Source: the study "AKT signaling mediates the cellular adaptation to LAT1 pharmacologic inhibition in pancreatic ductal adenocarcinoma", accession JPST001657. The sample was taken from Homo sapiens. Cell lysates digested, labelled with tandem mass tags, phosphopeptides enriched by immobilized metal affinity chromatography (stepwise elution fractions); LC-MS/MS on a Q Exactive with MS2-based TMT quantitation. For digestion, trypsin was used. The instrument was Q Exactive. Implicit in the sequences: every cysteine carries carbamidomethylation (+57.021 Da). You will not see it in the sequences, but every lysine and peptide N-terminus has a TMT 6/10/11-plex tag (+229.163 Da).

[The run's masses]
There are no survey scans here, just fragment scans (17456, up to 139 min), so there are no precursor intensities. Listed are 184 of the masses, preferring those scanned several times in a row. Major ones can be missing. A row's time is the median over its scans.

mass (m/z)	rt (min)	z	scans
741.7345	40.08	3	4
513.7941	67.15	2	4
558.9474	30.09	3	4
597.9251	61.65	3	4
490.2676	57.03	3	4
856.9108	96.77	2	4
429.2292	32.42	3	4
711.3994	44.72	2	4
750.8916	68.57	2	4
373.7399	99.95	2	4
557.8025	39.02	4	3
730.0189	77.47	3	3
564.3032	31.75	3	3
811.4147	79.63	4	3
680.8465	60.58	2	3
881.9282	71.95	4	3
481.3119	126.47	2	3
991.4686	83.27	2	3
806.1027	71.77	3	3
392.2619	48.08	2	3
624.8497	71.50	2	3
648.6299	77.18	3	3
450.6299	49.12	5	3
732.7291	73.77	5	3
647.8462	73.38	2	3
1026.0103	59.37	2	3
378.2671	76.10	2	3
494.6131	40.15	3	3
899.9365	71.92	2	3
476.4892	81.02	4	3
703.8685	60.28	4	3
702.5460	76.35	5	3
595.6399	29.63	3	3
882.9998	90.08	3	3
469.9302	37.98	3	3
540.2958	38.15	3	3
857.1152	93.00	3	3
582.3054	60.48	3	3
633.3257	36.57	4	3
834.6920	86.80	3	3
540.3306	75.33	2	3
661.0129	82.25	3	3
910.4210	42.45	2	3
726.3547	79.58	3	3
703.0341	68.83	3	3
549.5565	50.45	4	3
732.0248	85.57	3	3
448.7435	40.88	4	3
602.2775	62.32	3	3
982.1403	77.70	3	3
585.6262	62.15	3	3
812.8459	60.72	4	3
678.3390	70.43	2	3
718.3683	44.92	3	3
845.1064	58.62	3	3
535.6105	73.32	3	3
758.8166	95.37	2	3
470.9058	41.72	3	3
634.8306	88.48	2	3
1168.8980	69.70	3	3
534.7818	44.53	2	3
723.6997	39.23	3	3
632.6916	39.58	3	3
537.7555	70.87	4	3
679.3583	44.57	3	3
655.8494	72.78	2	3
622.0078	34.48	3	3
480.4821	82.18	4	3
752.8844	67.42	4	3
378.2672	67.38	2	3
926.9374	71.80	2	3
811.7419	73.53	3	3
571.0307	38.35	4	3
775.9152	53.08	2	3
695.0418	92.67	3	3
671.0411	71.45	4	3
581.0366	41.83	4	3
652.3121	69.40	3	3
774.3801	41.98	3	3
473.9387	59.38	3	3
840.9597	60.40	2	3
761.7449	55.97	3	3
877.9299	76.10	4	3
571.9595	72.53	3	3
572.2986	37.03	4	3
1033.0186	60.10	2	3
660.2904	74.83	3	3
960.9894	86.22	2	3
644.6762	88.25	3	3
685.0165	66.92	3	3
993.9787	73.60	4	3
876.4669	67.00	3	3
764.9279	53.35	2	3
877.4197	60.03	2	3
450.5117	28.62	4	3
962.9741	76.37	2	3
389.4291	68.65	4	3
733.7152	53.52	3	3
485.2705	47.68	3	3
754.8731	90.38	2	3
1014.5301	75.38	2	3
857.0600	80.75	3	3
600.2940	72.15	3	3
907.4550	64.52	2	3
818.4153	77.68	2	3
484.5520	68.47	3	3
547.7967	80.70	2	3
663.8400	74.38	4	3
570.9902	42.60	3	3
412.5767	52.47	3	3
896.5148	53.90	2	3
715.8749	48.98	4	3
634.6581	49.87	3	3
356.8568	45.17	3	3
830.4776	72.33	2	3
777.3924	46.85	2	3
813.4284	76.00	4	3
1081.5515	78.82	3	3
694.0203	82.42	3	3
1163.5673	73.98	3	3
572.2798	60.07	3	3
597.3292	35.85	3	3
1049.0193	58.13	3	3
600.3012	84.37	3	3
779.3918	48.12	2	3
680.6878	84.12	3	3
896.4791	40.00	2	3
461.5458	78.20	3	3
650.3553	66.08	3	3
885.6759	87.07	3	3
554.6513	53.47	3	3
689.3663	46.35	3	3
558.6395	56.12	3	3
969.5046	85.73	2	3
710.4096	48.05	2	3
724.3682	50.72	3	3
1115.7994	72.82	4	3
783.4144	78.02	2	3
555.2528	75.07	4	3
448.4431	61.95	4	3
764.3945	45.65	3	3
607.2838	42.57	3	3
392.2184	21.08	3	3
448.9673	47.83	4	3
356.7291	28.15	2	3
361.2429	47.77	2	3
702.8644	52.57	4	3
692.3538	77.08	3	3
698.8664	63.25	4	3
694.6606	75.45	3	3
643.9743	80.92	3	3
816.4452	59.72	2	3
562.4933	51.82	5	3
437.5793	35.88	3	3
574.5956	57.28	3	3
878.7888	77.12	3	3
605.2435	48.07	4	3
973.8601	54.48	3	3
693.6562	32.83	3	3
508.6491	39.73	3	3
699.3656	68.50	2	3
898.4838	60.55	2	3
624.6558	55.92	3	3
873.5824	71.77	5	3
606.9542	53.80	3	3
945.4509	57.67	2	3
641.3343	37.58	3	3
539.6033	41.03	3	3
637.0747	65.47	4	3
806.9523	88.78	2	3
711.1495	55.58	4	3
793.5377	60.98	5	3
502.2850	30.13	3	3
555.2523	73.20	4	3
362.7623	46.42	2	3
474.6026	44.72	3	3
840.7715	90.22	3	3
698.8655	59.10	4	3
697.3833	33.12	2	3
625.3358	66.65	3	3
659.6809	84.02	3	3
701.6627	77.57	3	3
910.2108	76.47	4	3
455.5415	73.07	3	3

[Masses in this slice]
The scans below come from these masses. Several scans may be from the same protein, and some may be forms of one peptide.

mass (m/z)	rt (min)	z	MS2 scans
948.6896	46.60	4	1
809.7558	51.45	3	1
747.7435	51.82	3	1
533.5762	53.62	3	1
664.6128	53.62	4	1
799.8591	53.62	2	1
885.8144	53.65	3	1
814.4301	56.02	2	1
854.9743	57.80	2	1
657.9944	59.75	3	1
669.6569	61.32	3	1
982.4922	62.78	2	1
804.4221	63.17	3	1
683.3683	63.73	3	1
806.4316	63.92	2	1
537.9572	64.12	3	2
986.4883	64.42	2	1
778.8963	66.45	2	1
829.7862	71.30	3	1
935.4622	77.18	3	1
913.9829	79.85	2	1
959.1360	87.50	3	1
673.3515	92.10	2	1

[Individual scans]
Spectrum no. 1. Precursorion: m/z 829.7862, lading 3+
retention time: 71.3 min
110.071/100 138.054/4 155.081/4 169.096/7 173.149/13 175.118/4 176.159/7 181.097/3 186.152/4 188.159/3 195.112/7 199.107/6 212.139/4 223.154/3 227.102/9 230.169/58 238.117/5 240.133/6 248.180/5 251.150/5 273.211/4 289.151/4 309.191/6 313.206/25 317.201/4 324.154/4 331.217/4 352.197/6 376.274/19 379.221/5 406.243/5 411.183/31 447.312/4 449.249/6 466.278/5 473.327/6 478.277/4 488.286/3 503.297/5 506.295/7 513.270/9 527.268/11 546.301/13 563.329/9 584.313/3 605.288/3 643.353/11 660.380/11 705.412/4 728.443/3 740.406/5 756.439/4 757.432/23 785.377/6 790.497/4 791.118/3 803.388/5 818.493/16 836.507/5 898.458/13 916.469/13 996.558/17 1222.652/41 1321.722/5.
Best hit: T[Phospho]PPPTLHLVPEPAAPPPPPPR
Assignment confidence: 0.99
Source protein: BRD4-interacting chromatin-remodeling complex-associated protein (BICRA, Q9NZM4)
Annotated peaks: 110.07: immonium H | 169.10: internal PA | 175.12: y1 | 181.10: internal PT-H2O | 195.11: internal PP | 199.11: internal PT | 223.15: internal LH-CO | 227.10: internal PE | 230.17: tag ion | 240.13: internal PAA | 251.15: internal LH | 324.15: internal PEP | 352.20: y3-NH3 | 379.22: y7(2+) | 411.18: b1 | 449.25: y4-NH3 | 466.28: y4 | 478.28: b7-H3PO4(2+) | 506.30: internal PPPTL | 527.27: b7(2+) | 546.30: y5-NH3 | 563.33: y5 | 605.29: b3 | 643.35: y6-NH3 | 660.38: y6 | 705.41: b5-H3PO4 | 740.41: y7-NH3 | 757.43: y7 | 785.38: b5-H2O | 803.39: b5 | 818.49: b6-H3PO4 | 898.46: b6-H2O | 916.47: b6 | 996.56: y10 | 1222.65: y12 | 1321.72: y13

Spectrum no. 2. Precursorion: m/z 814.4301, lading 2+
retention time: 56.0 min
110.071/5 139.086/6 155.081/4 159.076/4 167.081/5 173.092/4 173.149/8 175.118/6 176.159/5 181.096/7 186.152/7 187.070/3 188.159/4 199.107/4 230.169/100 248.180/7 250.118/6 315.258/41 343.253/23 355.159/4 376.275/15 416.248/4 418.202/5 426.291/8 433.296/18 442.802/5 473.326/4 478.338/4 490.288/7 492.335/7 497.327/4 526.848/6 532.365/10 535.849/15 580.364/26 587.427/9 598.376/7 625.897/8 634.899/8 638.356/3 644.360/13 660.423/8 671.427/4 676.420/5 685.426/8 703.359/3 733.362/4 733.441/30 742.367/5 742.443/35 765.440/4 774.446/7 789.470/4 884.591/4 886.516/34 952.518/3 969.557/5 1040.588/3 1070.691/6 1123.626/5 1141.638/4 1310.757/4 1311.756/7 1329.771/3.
Best hit: IM[Oxidation]AT[Phospho]PEQVGK
Assignment confidence: 0.99
Source protein: X-ray repair cross-complementing protein 6 (XRCC6, P12956)
Annotated peaks: 230.17: tag ion | 315.26: a1 | 343.25: b1 | 355.16: internal PEQ | 376.28: y1 | 426.29: b2-CH4SO | 433.30: y2 | 490.29: b2 | 497.33: b3-CH4SO | 532.37: y3 | 644.36: b4-H3PO4 | 660.42: y4 | 765.44: precursor-H3PO4(2+) | 789.47: y5 | 886.52: y6 | 969.56: y7-H3PO4 | 1040.59: y8-H3PO4

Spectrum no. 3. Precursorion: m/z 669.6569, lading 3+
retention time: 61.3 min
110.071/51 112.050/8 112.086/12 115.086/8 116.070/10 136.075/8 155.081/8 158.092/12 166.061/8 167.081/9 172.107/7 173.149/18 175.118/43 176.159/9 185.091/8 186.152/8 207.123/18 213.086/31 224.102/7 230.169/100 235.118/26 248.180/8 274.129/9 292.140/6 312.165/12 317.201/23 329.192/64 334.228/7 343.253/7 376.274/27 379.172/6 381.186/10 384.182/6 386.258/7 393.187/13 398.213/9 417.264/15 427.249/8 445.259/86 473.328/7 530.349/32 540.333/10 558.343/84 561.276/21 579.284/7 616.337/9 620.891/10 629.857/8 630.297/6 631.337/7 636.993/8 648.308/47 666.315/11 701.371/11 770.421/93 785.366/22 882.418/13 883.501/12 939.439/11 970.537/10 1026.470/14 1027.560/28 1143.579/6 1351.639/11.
Best hit: SQLPDLSGPHSYS[Phospho]PGR
Assignment confidence: 0.95
Source protein: Ankyrin repeat and LEM domain-containing protein 2 (ANKLE2, Q86XL3)
Annotated peaks: 110.07: immonium H | 112.09: immonium R-NH3 | 136.08: immonium Y | 155.08: internal GP | 158.09: y1-NH3 | 175.12: y1 | 185.09: internal PD-CO | 207.12: internal PH-CO | 213.09: internal PD | 230.17: tag ion | 235.12: internal PH | 292.14: internal GPH | 312.17: y3-NH3 | 317.20: b1 | 329.19: y3 | 379.17: internal SGPH | 393.19: y7-H3PO4(2+) | 398.21: y4-H3PO4 | 417.26: a2 | 427.25: b2-H2O | 445.26: b2 | 530.35: a3 | 540.33: b3-H2O | 558.34: b3 | 561.28: y5-H3PO4 | 631.34: b10(2+) | 636.99: precursor-H3PO4(3+) | 648.31: y6-H3PO4 | 770.42: b5 | 785.37: y7-H3PO4 | 882.42: y8-H3PO4 | 883.50: b6 | 939.44: y9-H3PO4 | 970.54: b7 | 1026.47: y10-H3PO4 | 1027.56: b8 | 1351.64: y13-H3PO4

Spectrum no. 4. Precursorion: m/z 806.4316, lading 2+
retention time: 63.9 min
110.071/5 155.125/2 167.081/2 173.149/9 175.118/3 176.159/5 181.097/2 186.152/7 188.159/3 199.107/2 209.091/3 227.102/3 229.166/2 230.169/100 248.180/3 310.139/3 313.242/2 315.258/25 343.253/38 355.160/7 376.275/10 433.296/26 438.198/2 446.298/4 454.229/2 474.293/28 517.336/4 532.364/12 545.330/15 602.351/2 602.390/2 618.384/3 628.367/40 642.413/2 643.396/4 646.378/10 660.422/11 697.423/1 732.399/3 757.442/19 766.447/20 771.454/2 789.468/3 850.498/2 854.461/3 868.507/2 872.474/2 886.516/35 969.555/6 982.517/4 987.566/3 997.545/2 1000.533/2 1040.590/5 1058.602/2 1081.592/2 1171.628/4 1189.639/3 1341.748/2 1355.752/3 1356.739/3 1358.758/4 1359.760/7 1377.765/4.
Against scan 2, the neutral mass is about 16.00 Da lighter. Shared peaks include scan 2's b1, y1, y2, y3, y4, y5 and y6. Shifted by that mass: scan 2's b2 to 474.29.
Best hit: IMAT[Phospho]PEQVGK
Assignment confidence: 0.99
Source protein: X-ray repair cross-complementing protein 6 (XRCC6, P12956)
Annotated peaks: 199.11: internal PE-CO | 209.09: internal PE-H2O | 227.10: internal PE | 230.17: tag ion | 315.26: a1 | 343.25: b1 | 355.16: internal PEQ | 376.28: y1 | 433.30: y2 | 446.30: a2 | 454.23: internal PEQV | 474.29: b2 | 517.34: a3 | 532.36: y3 | 545.33: b3 | 628.37: b4-H3PO4 | 642.41: y4-H2O | 643.40: y4-NH3 | 660.42: y4 | 757.44: precursor-H3PO4(2+) | 771.45: y5-H2O | 789.47: y5 | 854.46: b6-H3PO4 | 868.51: y6-H2O | 886.52: y6 | 969.56: y7-H3PO4 | 982.52: b7-H3PO4 | 1040.59: y8-H3PO4 | 1081.59: b8-H3PO4 | 1171.63: y9-H3PO4

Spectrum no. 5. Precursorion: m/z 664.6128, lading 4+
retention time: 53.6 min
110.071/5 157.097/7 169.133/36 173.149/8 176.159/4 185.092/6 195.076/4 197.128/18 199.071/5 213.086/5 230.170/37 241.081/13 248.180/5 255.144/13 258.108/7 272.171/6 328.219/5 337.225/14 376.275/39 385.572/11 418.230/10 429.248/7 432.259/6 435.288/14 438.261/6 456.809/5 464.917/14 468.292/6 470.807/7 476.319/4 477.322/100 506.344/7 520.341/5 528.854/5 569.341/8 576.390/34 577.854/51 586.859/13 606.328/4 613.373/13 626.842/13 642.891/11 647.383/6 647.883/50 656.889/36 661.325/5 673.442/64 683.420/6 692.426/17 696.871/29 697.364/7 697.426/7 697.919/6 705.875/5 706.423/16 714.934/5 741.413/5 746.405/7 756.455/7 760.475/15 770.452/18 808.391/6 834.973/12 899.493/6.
Best hit: RKGS[Phospho]AVDASVQEESPVTK
Assignment confidence: 0.99
Source protein: Pericentrin (PCNT, O95613)
Annotated peaks: 157.10: internal SP-CO | 169.13: internal PV-CO | 185.09: internal SP | 197.13: internal PV | 230.17: tag ion | 258.11: internal QE | 328.22: y4-H2O(2+) | 337.23: y4(2+) | 376.28: y1 | 418.23: b7(3+) | 435.29: b4-H3PO4(2+) | 470.81: b5-H3PO4(2+) | 477.32: y2 | 520.34: b6-H3PO4(2+) | 576.39: y3 | 577.85: b7-H3PO4(2+) | 613.37: b8-H3PO4(2+) | 626.84: b7(2+) | 656.89: b9-H3PO4(2+) | 673.44: y4 | 696.87: b9-H2O(2+) | 697.36: b9-NH3(2+) | 705.88: b9(2+) | 706.42: b10-H3PO4(2+) | 746.41: b10-H2O(2+) | 760.48: y5 | 770.45: b11-H3PO4(2+) | 834.97: b12-H3PO4(2+) | 899.49: b13-H3PO4(2+)

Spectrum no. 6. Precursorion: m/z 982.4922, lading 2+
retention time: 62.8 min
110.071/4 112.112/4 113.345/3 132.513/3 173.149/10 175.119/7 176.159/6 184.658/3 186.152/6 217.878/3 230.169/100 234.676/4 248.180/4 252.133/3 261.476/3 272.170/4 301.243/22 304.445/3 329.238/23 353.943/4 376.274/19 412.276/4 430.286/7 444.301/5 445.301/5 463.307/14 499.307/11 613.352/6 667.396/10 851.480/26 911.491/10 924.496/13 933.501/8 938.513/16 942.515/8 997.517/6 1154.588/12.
Best hit: VTS[Phospho]GGVSESPSGFSK
Assignment confidence: 0.95
Source protein: Serine/threonine-protein kinase Chk1 (CHEK1, O14757)
Annotated peaks: 230.17: tag ion | 301.24: a1 | 329.24: b1 | 376.27: y1 | 412.28: b2-H2O | 430.29: b2 | 445.30: y2-H2O | 463.31: y2 | 499.31: b3-H3PO4 | 613.35: b5-H3PO4 | 667.40: y4 | 851.48: y6 | 933.50: precursor-H3PO4(2+) | 938.51: y7 | 1154.59: y9

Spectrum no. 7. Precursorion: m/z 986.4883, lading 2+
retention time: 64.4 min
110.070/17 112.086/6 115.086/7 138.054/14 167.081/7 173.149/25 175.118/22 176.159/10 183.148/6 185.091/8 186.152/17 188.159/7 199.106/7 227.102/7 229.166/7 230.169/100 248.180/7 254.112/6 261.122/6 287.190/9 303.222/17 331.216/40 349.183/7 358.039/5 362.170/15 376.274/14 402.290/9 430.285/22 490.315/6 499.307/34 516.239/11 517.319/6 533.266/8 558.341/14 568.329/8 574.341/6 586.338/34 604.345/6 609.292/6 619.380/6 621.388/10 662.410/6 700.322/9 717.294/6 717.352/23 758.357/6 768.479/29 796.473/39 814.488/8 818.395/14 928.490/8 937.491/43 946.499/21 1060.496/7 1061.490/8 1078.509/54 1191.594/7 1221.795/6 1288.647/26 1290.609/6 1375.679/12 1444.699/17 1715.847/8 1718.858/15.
Best hit: TVSS[Phospho]PIPYTPSPSSSR
Assignment confidence: 0.65
Lower-ranked matches: TVS[Phospho]SPIPYTPSPSSSR (0.35)
The peaks do not settle the modification site.
Source protein: Coiled-coil domain-containing protein 6 (CCDC6, Q16204)
Annotated peaks, assuming the first: 112.09: immonium R-NH3 | 167.08: internal PS-H2O | 175.12: y1 | 185.09: internal PS | 199.11: internal TP | 230.17: tag ion | 261.12: internal PY | 303.22: a1 | 331.22: b1 | 349.18: y3 | 362.17: internal PYT | 402.29: a2 | 430.29: b2 | 499.31: b3-H2O | 516.24: y5-NH3 | 517.32: b3 | 533.27: y5 | 586.34: b4-H3PO4 | 700.32: y7-NH3 | 717.35: y7 | 796.47: b6-H3PO4 | 818.40: y8 | 937.49: precursor-H3PO4(2+) | 1060.50: y10-H2O | 1061.49: y10-NH3 | 1078.51: y10 | 1191.59: y11 | 1288.65: y12 | 1444.70: y14-H3PO4

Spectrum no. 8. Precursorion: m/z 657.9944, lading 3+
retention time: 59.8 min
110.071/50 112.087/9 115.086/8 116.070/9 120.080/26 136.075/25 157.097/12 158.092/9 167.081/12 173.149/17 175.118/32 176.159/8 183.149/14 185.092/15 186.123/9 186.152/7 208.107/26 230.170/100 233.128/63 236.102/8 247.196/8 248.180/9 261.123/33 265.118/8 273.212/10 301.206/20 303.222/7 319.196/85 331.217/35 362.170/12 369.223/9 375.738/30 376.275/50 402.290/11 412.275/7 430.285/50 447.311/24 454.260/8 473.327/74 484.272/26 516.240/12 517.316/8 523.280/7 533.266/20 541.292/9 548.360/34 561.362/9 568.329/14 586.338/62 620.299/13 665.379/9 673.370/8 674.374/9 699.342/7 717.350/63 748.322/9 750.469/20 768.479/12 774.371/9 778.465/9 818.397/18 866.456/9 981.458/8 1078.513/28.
Best hit: TVSS[Phospho]PIPYTPSPSSSR
Assignment confidence: 0.98
Source protein: Coiled-coil domain-containing protein 6 (CCDC6, Q16204)
Annotated peaks: 112.09: immonium R-NH3 | 136.08: immonium Y | 158.09: y1-NH3 | 175.12: y1 | 230.17: tag ion | 303.22: a1 | 331.22: b1 | 362.17: internal PYT | 402.29: a2 | 412.28: b2-H2O | 430.29: b2 | 516.24: y5-NH3 | 517.32: b3 | 533.27: y5 | 586.34: b4-H3PO4 | 620.30: y6 | 699.34: y7-H2O | 717.35: y7 | 818.40: y8 | 981.46: y9 | 1078.51: y10

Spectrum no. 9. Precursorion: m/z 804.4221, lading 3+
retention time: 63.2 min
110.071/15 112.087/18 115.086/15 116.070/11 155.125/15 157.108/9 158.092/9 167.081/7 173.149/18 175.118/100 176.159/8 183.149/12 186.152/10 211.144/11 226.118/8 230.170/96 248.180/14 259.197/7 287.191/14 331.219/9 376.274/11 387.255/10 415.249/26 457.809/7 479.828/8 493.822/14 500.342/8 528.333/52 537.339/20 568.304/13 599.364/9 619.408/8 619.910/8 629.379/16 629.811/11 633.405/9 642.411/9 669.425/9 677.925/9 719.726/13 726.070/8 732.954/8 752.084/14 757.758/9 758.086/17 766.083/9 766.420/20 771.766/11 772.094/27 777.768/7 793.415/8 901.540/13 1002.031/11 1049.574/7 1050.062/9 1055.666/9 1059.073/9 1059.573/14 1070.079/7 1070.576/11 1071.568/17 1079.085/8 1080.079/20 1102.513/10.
Best hit: GQLTKS[Phospho]PLAQMEEERR
Assignment confidence: 0.99
Source protein: Septin-7 (SEPTIN7, Q16181)
Annotated peaks: 112.09: immonium R-NH3 | 157.11: y1-H2O | 158.09: y1-NH3 | 175.12: y1 | 230.17: tag ion | 259.20: a1 | 287.19: b1 | 331.22: y2 | 387.26: a2 | 415.25: b2 | 493.82: b5(2+) | 500.34: a3 | 528.33: b3 | 629.38: b4 | 629.81: y10(2+) | 633.41: b8-H3PO4(2+) | 732.95: b10-H3PO4(2+) | 771.77: precursor-H3PO4(3+) | 772.09: precursor-H3PO4(3+)+i | 1055.67: b6-H3PO4 | 1070.08: b15-H3PO4(2+) | 1070.58: b15-H3PO4(2+)+i

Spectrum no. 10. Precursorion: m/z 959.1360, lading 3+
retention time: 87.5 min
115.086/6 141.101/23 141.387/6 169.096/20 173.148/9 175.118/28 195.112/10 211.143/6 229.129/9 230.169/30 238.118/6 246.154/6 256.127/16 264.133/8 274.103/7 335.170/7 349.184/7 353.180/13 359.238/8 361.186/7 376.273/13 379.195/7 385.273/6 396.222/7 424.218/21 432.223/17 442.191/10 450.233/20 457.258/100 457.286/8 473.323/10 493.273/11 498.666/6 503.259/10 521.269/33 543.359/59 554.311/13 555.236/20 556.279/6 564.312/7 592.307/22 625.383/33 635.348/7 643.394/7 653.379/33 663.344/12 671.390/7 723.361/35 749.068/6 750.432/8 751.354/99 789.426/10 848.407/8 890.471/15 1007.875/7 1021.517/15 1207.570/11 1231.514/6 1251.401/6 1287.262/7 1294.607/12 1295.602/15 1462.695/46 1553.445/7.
Best hit: SGT[Phospho]PVPPPSAAAAPASGEMTMDALLAR
Assignment confidence: 0.85
Lower-ranked matches: S[Phospho]GTPVPPPSAAAAPASGEMTMDALLAR (0.10)
The peaks do not settle the modification site.
Source protein: Ankyrin repeat and LEM domain-containing protein 2 (ANKLE2, Q86XL3)
Annotated peaks, assuming the first: 141.10: internal AP-CO | 169.10: internal AP | 175.12: y1 | 195.11: internal PP | 229.13: y2-NH3 | 230.17: tag ion | 238.12: internal PSA-H2O | 246.15: y2 | 256.13: internal PSA | 274.10: internal SGE | 353.18: internal PPSA | 359.24: y3 | 379.20: internal PPPS | 424.22: internal PPSAA | 442.19: internal PASGE | 450.23: internal PPPSA | 457.26: b3-H3PO4 | 521.27: internal PPPSAA | 543.36: y5 | 554.31: b4-H3PO4 | 555.24: b3 | 653.38: b5-H3PO4 | 723.36: a5 | 750.43: b6-H3PO4 | 751.35: b5 | 789.43: y7 | 848.41: b6 | 890.47: y8 | 1021.52: y9 | 1207.57: y11 | 1294.61: y12 | 1295.60: y12+i | 1462.70: y14

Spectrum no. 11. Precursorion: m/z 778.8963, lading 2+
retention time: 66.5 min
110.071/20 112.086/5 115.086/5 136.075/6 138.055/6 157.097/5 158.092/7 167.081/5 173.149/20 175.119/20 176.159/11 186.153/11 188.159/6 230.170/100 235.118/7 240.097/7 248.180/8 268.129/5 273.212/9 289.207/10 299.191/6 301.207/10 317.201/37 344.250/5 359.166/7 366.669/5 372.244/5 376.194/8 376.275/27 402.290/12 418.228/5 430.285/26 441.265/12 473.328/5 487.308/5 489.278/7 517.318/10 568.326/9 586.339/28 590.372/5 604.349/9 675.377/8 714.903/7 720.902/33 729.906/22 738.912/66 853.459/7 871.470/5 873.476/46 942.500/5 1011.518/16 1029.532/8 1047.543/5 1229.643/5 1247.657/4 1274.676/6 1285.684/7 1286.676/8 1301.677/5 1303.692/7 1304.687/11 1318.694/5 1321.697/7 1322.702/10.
Best hit: SLSS[Phospho]PTSVLGGSR
Assignment confidence: 0.95
Source protein: Pericentrin (PCNT, O95613)
Annotated peaks: 112.09: immonium R-NH3 | 158.09: y1-NH3 | 175.12: y1 | 230.17: tag ion | 289.21: a1 | 317.20: b1 | 359.17: y4-NH3 | 376.19: y4 | 402.29: a2 | 430.29: b2 | 489.28: y5 | 517.32: b3 | 586.34: b4-H3PO4 | 675.38: y7 | 729.91: precursor-H3PO4(2+) | 871.47: b7-H3PO4 | 873.48: y9 | 942.50: y10-H3PO4 | 1029.53: y11-H3PO4

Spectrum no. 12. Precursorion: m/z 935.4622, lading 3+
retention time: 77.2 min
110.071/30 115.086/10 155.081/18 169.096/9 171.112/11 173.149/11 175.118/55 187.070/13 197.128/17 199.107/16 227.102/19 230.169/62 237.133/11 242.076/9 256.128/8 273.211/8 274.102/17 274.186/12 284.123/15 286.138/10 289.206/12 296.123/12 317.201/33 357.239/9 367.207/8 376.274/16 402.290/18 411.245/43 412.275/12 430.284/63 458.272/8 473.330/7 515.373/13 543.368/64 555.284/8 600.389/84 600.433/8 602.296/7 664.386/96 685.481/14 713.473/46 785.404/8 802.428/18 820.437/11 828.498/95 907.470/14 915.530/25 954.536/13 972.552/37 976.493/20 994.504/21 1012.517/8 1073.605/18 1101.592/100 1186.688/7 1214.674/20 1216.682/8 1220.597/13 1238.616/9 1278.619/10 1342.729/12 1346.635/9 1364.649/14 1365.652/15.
Best hit: SLLGLDSGELQSGPESSSS[Phospho]PGVHVR
Assignment confidence: 0.95
Source protein: Tuberin (TSC2, P49815)
Annotated peaks: 110.07: immonium H | 155.08: internal GP | 171.11: internal LG | 175.12: y1 | 187.07: internal GE | 199.11: internal PE-CO | 227.10: internal PE | 230.17: tag ion | 237.13: internal VH | 274.10: internal SGE | 274.19: y2 | 284.12: internal GPE | 286.14: internal GLD | 289.21: a1 | 317.20: b1 | 367.21: y7-H3PO4(2+) | 402.29: a2 | 411.25: y3 | 412.28: b2-H2O | 430.28: b2 | 515.37: a3 | 543.37: b3 | 600.39: b4 | 664.39: y6 | 685.48: a5 | 713.47: b5 | 820.44: y8-H3PO4 | 828.50: b6 | 907.47: y9-H3PO4 | 915.53: b7 | 954.54: b8-H2O | 972.55: b8 | 994.50: y10-H3PO4 | 1073.61: a9 | 1101.59: b9 | 1186.69: a10 | 1214.67: b10 | 1220.60: y12-H3PO4 | 1342.73: b11 | 1364.65: y14-H3PO4 | 1365.65: y14-H3PO4+i

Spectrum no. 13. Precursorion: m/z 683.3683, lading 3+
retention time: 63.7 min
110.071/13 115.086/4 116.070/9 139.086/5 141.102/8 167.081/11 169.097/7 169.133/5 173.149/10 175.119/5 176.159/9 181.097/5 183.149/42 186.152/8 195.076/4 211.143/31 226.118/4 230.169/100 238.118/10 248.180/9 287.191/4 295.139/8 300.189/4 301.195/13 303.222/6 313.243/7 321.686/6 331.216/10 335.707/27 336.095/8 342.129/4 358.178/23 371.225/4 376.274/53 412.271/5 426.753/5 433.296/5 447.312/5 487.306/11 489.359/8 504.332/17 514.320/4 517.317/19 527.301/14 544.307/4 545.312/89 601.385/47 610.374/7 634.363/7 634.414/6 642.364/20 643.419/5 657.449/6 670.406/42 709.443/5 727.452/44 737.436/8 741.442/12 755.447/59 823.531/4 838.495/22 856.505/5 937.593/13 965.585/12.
Best hit: unidentified

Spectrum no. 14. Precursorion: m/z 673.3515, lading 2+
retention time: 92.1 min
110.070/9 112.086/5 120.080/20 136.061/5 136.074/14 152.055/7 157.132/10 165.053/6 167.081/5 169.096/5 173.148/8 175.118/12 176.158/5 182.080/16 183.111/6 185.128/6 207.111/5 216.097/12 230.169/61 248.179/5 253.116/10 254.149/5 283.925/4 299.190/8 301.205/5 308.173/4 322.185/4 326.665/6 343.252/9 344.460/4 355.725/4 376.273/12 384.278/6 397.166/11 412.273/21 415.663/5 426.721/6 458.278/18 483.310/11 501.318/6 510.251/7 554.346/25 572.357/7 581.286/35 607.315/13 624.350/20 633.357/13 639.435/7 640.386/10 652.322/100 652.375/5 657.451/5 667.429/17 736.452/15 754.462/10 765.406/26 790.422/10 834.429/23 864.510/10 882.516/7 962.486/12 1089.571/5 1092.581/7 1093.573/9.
Best hit: S[Phospho]LAALSQIAY
Assignment confidence: 0.99
Source protein: Isoform 3 of Caldesmon (CALD1, Q05682-3)
Annotated peaks: 136.07: immonium Y | 157.13: internal LA-CO | 182.08: y1 | 185.13: internal LA | 216.10: internal SQ | 230.17: tag ion | 253.12: y2 | 397.17: b1 | 412.27: b2-H3PO4 | 483.31: b3-H3PO4 | 510.25: b2 | 554.35: b4-H3PO4 | 581.29: b3 | 652.32: b4 | 667.43: b5-H3PO4 | 754.46: b6-H3PO4 | 765.41: b5 | 834.43: b6-H2O | 882.52: b7-H3PO4 | 962.49: b7-H2O | 1093.57: b8

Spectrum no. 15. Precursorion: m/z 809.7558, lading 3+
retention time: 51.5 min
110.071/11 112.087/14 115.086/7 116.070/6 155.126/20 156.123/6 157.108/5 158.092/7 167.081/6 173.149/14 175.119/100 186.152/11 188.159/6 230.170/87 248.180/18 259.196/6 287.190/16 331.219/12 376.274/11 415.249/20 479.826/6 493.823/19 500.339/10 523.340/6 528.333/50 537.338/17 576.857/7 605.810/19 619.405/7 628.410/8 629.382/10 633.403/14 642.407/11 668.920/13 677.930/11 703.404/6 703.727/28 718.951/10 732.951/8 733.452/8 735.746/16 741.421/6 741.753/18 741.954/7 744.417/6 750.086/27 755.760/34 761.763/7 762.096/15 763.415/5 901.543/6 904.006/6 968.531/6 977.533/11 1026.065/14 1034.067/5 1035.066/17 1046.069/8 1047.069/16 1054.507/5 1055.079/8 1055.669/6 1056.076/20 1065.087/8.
Relative to scan 9, the neutral mass is about 16.00 Da heavier. Recurring here: scan 9's b1, b2, b3, b4, b5(2+), y1 and y2.
Best hit: GQLTKS[Phospho]PLAQM[Oxidation]EEERR
Assignment confidence: 0.99
Source protein: Septin-7 (SEPTIN7, Q16181)
Annotated peaks: 112.09: immonium R-NH3 | 157.11: y1-H2O | 158.09: y1-NH3 | 175.12: y1 | 230.17: tag ion | 259.20: a1 | 287.19: b1 | 331.22: y2 | 415.25: b2 | 493.82: b5(2+) | 500.34: a3 | 528.33: b3 | 576.86: b7-H3PO4(2+) | 629.38: b4 | 633.40: b8-H3PO4(2+) | 668.92: b9-H3PO4(2+) | 732.95: b10-H3PO4(2+) | 733.45: b10-H3PO4(2+)+i

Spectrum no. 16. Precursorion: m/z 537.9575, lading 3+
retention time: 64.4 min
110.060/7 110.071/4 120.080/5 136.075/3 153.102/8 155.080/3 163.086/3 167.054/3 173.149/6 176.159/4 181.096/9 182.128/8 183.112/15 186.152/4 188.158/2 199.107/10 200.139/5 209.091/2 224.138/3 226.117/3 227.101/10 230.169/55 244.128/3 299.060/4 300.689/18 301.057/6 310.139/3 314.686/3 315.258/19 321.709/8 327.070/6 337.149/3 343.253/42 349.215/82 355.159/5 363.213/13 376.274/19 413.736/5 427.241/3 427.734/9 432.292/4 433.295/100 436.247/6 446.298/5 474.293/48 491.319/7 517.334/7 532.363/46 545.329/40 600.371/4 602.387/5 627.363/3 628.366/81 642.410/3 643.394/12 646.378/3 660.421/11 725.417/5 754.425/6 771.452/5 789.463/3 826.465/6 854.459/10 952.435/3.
Same neutral mass as scan 4, in a different charge state and at about the same time. The peaks in common include that scan's b1, b2, b3, y1, y2, y3, y4 and y5.
Best hit: IMAT[Phospho]PEQVGK
Assignment confidence: 0.99
Source protein: X-ray repair cross-complementing protein 6 (XRCC6, P12956)
Annotated peaks: 199.11: internal PE-CO | 209.09: internal PE-H2O | 227.10: internal PE | 230.17: tag ion | 315.26: a1 | 337.15: internal PEQ-H2O | 343.25: b1 | 355.16: internal PEQ | 376.27: y1 | 433.30: y2 | 446.30: a2 | 474.29: b2 | 517.33: a3 | 532.36: y3 | 545.33: b3 | 628.37: b4-H3PO4 | 642.41: y4-H2O | 643.39: y4-NH3 | 660.42: y4 | 725.42: b5-H3PO4 | 771.45: y5-H2O | 789.46: y5 | 854.46: b6-H3PO4 | 952.44: b6

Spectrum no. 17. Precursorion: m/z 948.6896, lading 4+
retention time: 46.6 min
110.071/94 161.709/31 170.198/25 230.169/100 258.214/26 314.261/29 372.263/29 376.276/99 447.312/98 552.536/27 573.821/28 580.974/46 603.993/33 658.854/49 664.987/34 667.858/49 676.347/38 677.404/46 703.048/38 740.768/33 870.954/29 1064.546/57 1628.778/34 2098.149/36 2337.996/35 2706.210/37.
Best hit: KSPCAGSTSLS[Phospho]HSPGCSSTQGN[Deamidated]GENSTEAK
Assignment confidence: 0.55
Lower-ranked matches: KSPCAGSTSLSHS[Phospho]PGCSSTQGNGENSTEAK at M+1 (0.15); KSPCAGSTS[Phospho]LSHSPGCSSTQGNGENSTEAK at M+1 (0.10)
Source protein: Isoform 3 of Ligand-dependent corepressor (LCOR, Q96JN0-3), if the peptide is right
Annotated peaks, assuming the first: 110.07: immonium H | 230.17: tag ion | 376.28: y1 | 447.31: y2 | 573.82: b7(2+) | 658.85: b9-H2O(2+) | 664.99: b15(3+) | 667.86: b9(2+) | 677.40: y4 | 870.95: b13-H3PO4(2+) | 1064.55: y8

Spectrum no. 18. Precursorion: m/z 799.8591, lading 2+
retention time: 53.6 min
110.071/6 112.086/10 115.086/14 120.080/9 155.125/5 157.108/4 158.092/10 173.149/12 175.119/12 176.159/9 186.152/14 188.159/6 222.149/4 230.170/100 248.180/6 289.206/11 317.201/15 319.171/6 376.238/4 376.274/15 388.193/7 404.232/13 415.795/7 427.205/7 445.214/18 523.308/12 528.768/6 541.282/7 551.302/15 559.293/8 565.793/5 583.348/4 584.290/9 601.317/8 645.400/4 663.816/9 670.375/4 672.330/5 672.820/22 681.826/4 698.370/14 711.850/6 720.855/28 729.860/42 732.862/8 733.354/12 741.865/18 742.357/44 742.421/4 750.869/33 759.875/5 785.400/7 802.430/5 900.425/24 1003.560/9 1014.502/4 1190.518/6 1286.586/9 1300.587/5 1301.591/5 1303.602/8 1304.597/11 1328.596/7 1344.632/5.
Best hit: SSFFSDRGS[Phospho]GSR
Assignment confidence: 0.75
Lower-ranked matches: SSFFSDRGSGS[Phospho]R (0.20)
The peaks do not settle the modification site.
Source protein: ATP-dependent RNA helicase DDX3X (DDX3X, O00571)
Annotated peaks, assuming the first: 112.09: immonium R-NH3 | 120.08: immonium F | 157.11: y1-H2O | 158.09: y1-NH3 | 175.12: y1 | 230.17: tag ion | 289.21: a1 | 317.20: b1 | 319.17: y3 | 376.24: a2 | 388.19: y4-H3PO4 | 404.23: b2 | 445.21: y5-H3PO4 | 523.31: a3 | 528.77: b7(2+) | 551.30: b3 | 601.32: y6-H3PO4 | 663.82: b11-H3PO4(2+) | 670.38: a4 | 698.37: b4 | 750.87: precursor-H3PO4(2+) | 785.40: b5 | 900.43: b6

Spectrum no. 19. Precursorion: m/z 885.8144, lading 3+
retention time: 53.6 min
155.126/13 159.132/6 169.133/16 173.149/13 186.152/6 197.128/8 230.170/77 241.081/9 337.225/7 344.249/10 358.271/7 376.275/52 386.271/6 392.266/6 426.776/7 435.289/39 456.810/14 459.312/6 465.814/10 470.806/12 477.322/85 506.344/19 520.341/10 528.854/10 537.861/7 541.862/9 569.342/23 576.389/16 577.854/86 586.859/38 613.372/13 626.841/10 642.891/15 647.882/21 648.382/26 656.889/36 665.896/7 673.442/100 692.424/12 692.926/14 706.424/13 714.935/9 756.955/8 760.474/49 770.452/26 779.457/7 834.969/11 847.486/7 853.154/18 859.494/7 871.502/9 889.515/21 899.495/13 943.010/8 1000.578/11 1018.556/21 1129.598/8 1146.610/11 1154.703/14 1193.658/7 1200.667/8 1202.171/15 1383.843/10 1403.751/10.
Same neutral mass as scan 5, at another charge and at about the same time. Recurring here: that scan's b7(2+), y1, y2, y3, y4, y4(2+) and y5.
Best hit: RKGS[Phospho]AVDASVQEESPVTK
Assignment confidence: 0.99
Source protein: Pericentrin (PCNT, O95613)
Annotated peaks: 169.13: internal PV-CO | 197.13: internal PV | 230.17: tag ion | 337.23: y4(2+) | 358.27: a1 | 376.28: y1 | 386.27: b1 | 392.27: b3-NH3(2+) | 435.29: b4-H3PO4(2+) | 459.31: y2-H2O | 470.81: b5-H3PO4(2+) | 477.32: y2 | 520.34: b6-H3PO4(2+) | 576.39: y3 | 577.85: b7-H3PO4(2+) | 613.37: b8-H3PO4(2+) | 626.84: b7(2+) | 656.89: b9-H3PO4(2+) | 673.44: y4 | 706.42: b10-H3PO4(2+) | 760.47: y5 | 770.45: b11-H3PO4(2+) | 834.97: b12-H3PO4(2+) | 853.15: precursor-H3PO4(3+) | 871.50: y6-H2O | 889.52: y6 | 899.50: b13-H3PO4(2+) | 943.01: b14-H3PO4(2+) | 1018.56: y7 | 1129.60: y8-NH3 | 1146.61: y8 | 1154.70: b7-H3PO4 | 1403.75: y11

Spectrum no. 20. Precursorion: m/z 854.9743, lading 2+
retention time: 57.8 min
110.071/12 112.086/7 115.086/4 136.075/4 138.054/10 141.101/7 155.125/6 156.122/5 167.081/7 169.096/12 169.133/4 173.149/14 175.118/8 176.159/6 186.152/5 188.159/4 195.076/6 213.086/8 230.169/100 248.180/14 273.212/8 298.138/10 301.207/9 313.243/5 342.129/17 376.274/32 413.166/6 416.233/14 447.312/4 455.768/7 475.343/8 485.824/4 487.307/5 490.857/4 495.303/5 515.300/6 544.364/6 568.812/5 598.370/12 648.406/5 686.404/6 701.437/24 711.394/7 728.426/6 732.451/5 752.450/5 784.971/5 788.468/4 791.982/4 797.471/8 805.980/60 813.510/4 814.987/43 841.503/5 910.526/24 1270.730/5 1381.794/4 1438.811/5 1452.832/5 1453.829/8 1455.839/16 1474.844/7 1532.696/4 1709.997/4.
Best hit: ADVGRLS[Phospho]PEVK
Assignment confidence: 0.99
Source protein: Tuberin (TSC2, P49815)
Annotated peaks: 112.09: immonium R-NH3 | 230.17: tag ion | 273.21: a1 | 301.21: b1 | 376.27: y1 | 416.23: b2 | 455.77: b7-H3PO4(2+) | 475.34: y2 | 487.31: a3 | 515.30: b3 | 568.81: b9-H3PO4(2+) | 598.37: y9-H3PO4(2+) | 701.44: y4 | 711.39: b5-NH3 | 728.43: b5 | 805.98: precursor-H3PO4(2+) | 813.51: a6 | 841.50: b6 | 910.53: b7-H3PO4

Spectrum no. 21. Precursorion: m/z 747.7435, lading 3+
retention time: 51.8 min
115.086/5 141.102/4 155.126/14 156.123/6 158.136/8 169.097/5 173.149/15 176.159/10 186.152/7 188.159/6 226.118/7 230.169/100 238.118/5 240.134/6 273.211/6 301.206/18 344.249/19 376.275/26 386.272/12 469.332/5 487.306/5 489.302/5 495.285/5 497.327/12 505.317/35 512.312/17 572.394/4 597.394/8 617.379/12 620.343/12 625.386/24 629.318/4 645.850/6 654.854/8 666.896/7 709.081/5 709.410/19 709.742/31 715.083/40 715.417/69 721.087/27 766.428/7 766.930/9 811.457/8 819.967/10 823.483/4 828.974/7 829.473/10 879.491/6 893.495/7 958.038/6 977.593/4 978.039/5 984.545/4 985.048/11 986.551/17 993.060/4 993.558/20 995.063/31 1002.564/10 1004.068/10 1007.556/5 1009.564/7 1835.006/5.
Best hit: RGS[Phospho]IGENQIKDEK
Assignment confidence: 0.99
Source protein: a variant or close relative of Isoform 3 of Caldesmon (CALD1, Q05682-3)
Annotated peaks: 230.17: tag ion | 376.28: y1 | 386.27: b1 | 487.31: y2-H2O | 489.30: y4(2+) | 505.32: y2 | 512.31: b3-H3PO4 | 620.34: y3 | 666.90: y7(2+) | 715.08: precursor-H3PO4(3+) | 715.42: internal IKDE | 819.97: b11-H3PO4(2+) | 879.49: y12-H3PO4(2+) | 977.59: y4

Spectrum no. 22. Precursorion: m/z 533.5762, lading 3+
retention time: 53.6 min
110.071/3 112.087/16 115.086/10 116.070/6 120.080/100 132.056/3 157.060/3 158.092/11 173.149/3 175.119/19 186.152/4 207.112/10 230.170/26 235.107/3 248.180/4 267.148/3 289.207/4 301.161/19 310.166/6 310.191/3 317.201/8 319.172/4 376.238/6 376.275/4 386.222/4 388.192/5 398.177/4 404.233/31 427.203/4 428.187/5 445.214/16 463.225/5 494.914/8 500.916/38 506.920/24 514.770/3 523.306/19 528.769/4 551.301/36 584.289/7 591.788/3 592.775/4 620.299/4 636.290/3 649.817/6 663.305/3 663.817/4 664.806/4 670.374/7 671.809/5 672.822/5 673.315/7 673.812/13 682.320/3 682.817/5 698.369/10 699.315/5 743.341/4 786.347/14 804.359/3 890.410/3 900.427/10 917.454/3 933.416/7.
Best hit: SSFFSDRGS[Phospho]GSR
Assignment confidence: 0.98
Source protein: ATP-dependent RNA helicase DDX3X (DDX3X, O00571)
Annotated peaks: 112.09: immonium R-NH3 | 120.08: immonium F | 158.09: y1-NH3 | 175.12: y1 | 207.11: internal SF-CO | 230.17: tag ion | 235.11: internal SF | 289.21: a1 | 301.16: y3-H2O | 317.20: b1 | 319.17: y3 | 376.24: a2 | 386.22: b2-H2O | 388.19: y4-H3PO4 | 404.23: b2 | 445.21: y5-H3PO4 | 500.92: precursor-H3PO4(3+) | 523.31: a3 | 528.77: b7(2+) | 551.30: b3 | 591.79: b9-H3PO4(2+) | 592.78: y11-H3PO4(2+) | 620.30: b10-H3PO4(2+) | 663.82: b11-H3PO4(2+) | 670.37: a4 | 698.37: b4 | 900.43: b6

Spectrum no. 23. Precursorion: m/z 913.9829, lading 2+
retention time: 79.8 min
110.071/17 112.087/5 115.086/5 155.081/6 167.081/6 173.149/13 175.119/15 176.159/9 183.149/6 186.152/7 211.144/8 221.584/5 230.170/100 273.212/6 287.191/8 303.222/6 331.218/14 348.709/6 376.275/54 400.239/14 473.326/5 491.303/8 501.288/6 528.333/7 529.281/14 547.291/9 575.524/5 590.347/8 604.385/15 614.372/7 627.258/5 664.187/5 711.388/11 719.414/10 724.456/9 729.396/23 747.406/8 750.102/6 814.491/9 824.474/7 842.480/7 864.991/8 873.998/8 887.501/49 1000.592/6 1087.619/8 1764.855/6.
Best hit: TS[Phospho]EISIPADLDK
Assignment confidence: 0.95
Source protein: Utrophin (UTRN, P46939)
Annotated peaks: 183.15: internal IP-CO | 211.14: internal IP | 230.17: tag ion | 303.22: a1 | 331.22: b1 | 376.28: y1 | 400.24: b2-H3PO4 | 491.30: y2 | 529.28: b3-H3PO4 | 604.39: y3 | 627.26: b3 | 719.41: y4 | 729.40: b5-H3PO4 | 842.48: b6-H3PO4 | 864.99: precursor-H3PO4(2+) | 887.50: y6 | 1000.59: y7 | 1087.62: y8

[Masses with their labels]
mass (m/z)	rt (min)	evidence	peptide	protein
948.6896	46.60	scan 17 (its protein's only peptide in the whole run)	KSPCAGSTSLS[Phospho]HSPGCSSTQGN[Deamidated]GENSTEAK (uncertain)	LCOR, if the peptide is right (rests on one peptide)
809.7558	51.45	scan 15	GQLTKS[Phospho]PLAQM[Oxidation]EEERR	SEPTIN7
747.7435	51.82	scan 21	RGS[Phospho]IGENQIKDEK	a variant or close relative of CALD1
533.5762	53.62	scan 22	SSFFSDRGS[Phospho]GSR	DDX3X
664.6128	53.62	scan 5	RKGS[Phospho]AVDASVQEESPVTK	PCNT
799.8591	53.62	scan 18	SSFFSDRGS[Phospho]GSR (site uncertain)	DDX3X
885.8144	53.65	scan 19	RKGS[Phospho]AVDASVQEESPVTK	PCNT
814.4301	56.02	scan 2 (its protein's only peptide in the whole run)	IM[Oxidation]AT[Phospho]PEQVGK	XRCC6 (rests on one peptide)
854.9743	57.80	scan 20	ADVGRLS[Phospho]PEVK	TSC2
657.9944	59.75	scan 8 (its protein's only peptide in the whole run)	TVSS[Phospho]PIPYTPSPSSSR	CCDC6 (rests on one peptide)
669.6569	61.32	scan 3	SQLPDLSGPHSYS[Phospho]PGR	ANKLE2
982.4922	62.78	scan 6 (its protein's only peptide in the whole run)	VTS[Phospho]GGVSESPSGFSK	CHEK1 (rests on one peptide)
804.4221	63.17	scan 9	GQLTKS[Phospho]PLAQMEEERR	SEPTIN7
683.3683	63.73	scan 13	no label	-
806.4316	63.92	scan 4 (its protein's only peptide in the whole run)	IMAT[Phospho]PEQVGK	XRCC6 (rests on one peptide)
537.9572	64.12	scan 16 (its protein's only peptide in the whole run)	IMAT[Phospho]PEQVGK	XRCC6 (rests on one peptide)
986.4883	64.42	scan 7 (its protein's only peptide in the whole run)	TVSS[Phospho]PIPYTPSPSSSR (site uncertain)	CCDC6 (rests on one peptide)
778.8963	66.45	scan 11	SLSS[Phospho]PTSVLGGSR	PCNT
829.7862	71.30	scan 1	T[Phospho]PPPTLHLVPEPAAPPPPPPR	BICRA
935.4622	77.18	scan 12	SLLGLDSGELQSGPESSSS[Phospho]PGVHVR	TSC2
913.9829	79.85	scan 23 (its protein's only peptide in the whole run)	TS[Phospho]EISIPADLDK	UTRN (rests on one peptide)
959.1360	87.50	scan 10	SGT[Phospho]PVPPPSAAAAPASGEMTMDALLAR (site uncertain)	ANKLE2
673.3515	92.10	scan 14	S[Phospho]LAALSQIAY	CALD1

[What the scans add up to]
- Scans 3 and 10: 2 peptides of Ankyrin repeat and LEM domain-containing protein 2 (ANKLE2, Q86XL3). These scans cover residues 45-71 and 884-899 of its 938 residues.
- Scans 5, 11 and 19: 2 peptides of Pericentrin (PCNT, O95613). These scans cover residues 41-58 and 2189-2201 of its 3336 residues.
- Scans 12 and 20: 2 peptides of Tuberin (TSC2, P49815). These scans cover residues 1079-1103 and 1405-1415 of its 1807 residues.
- Scans 14 and 21: 2 peptides of Isoform 3 of Caldesmon (CALD1, Q05682-3) or of its close relatives.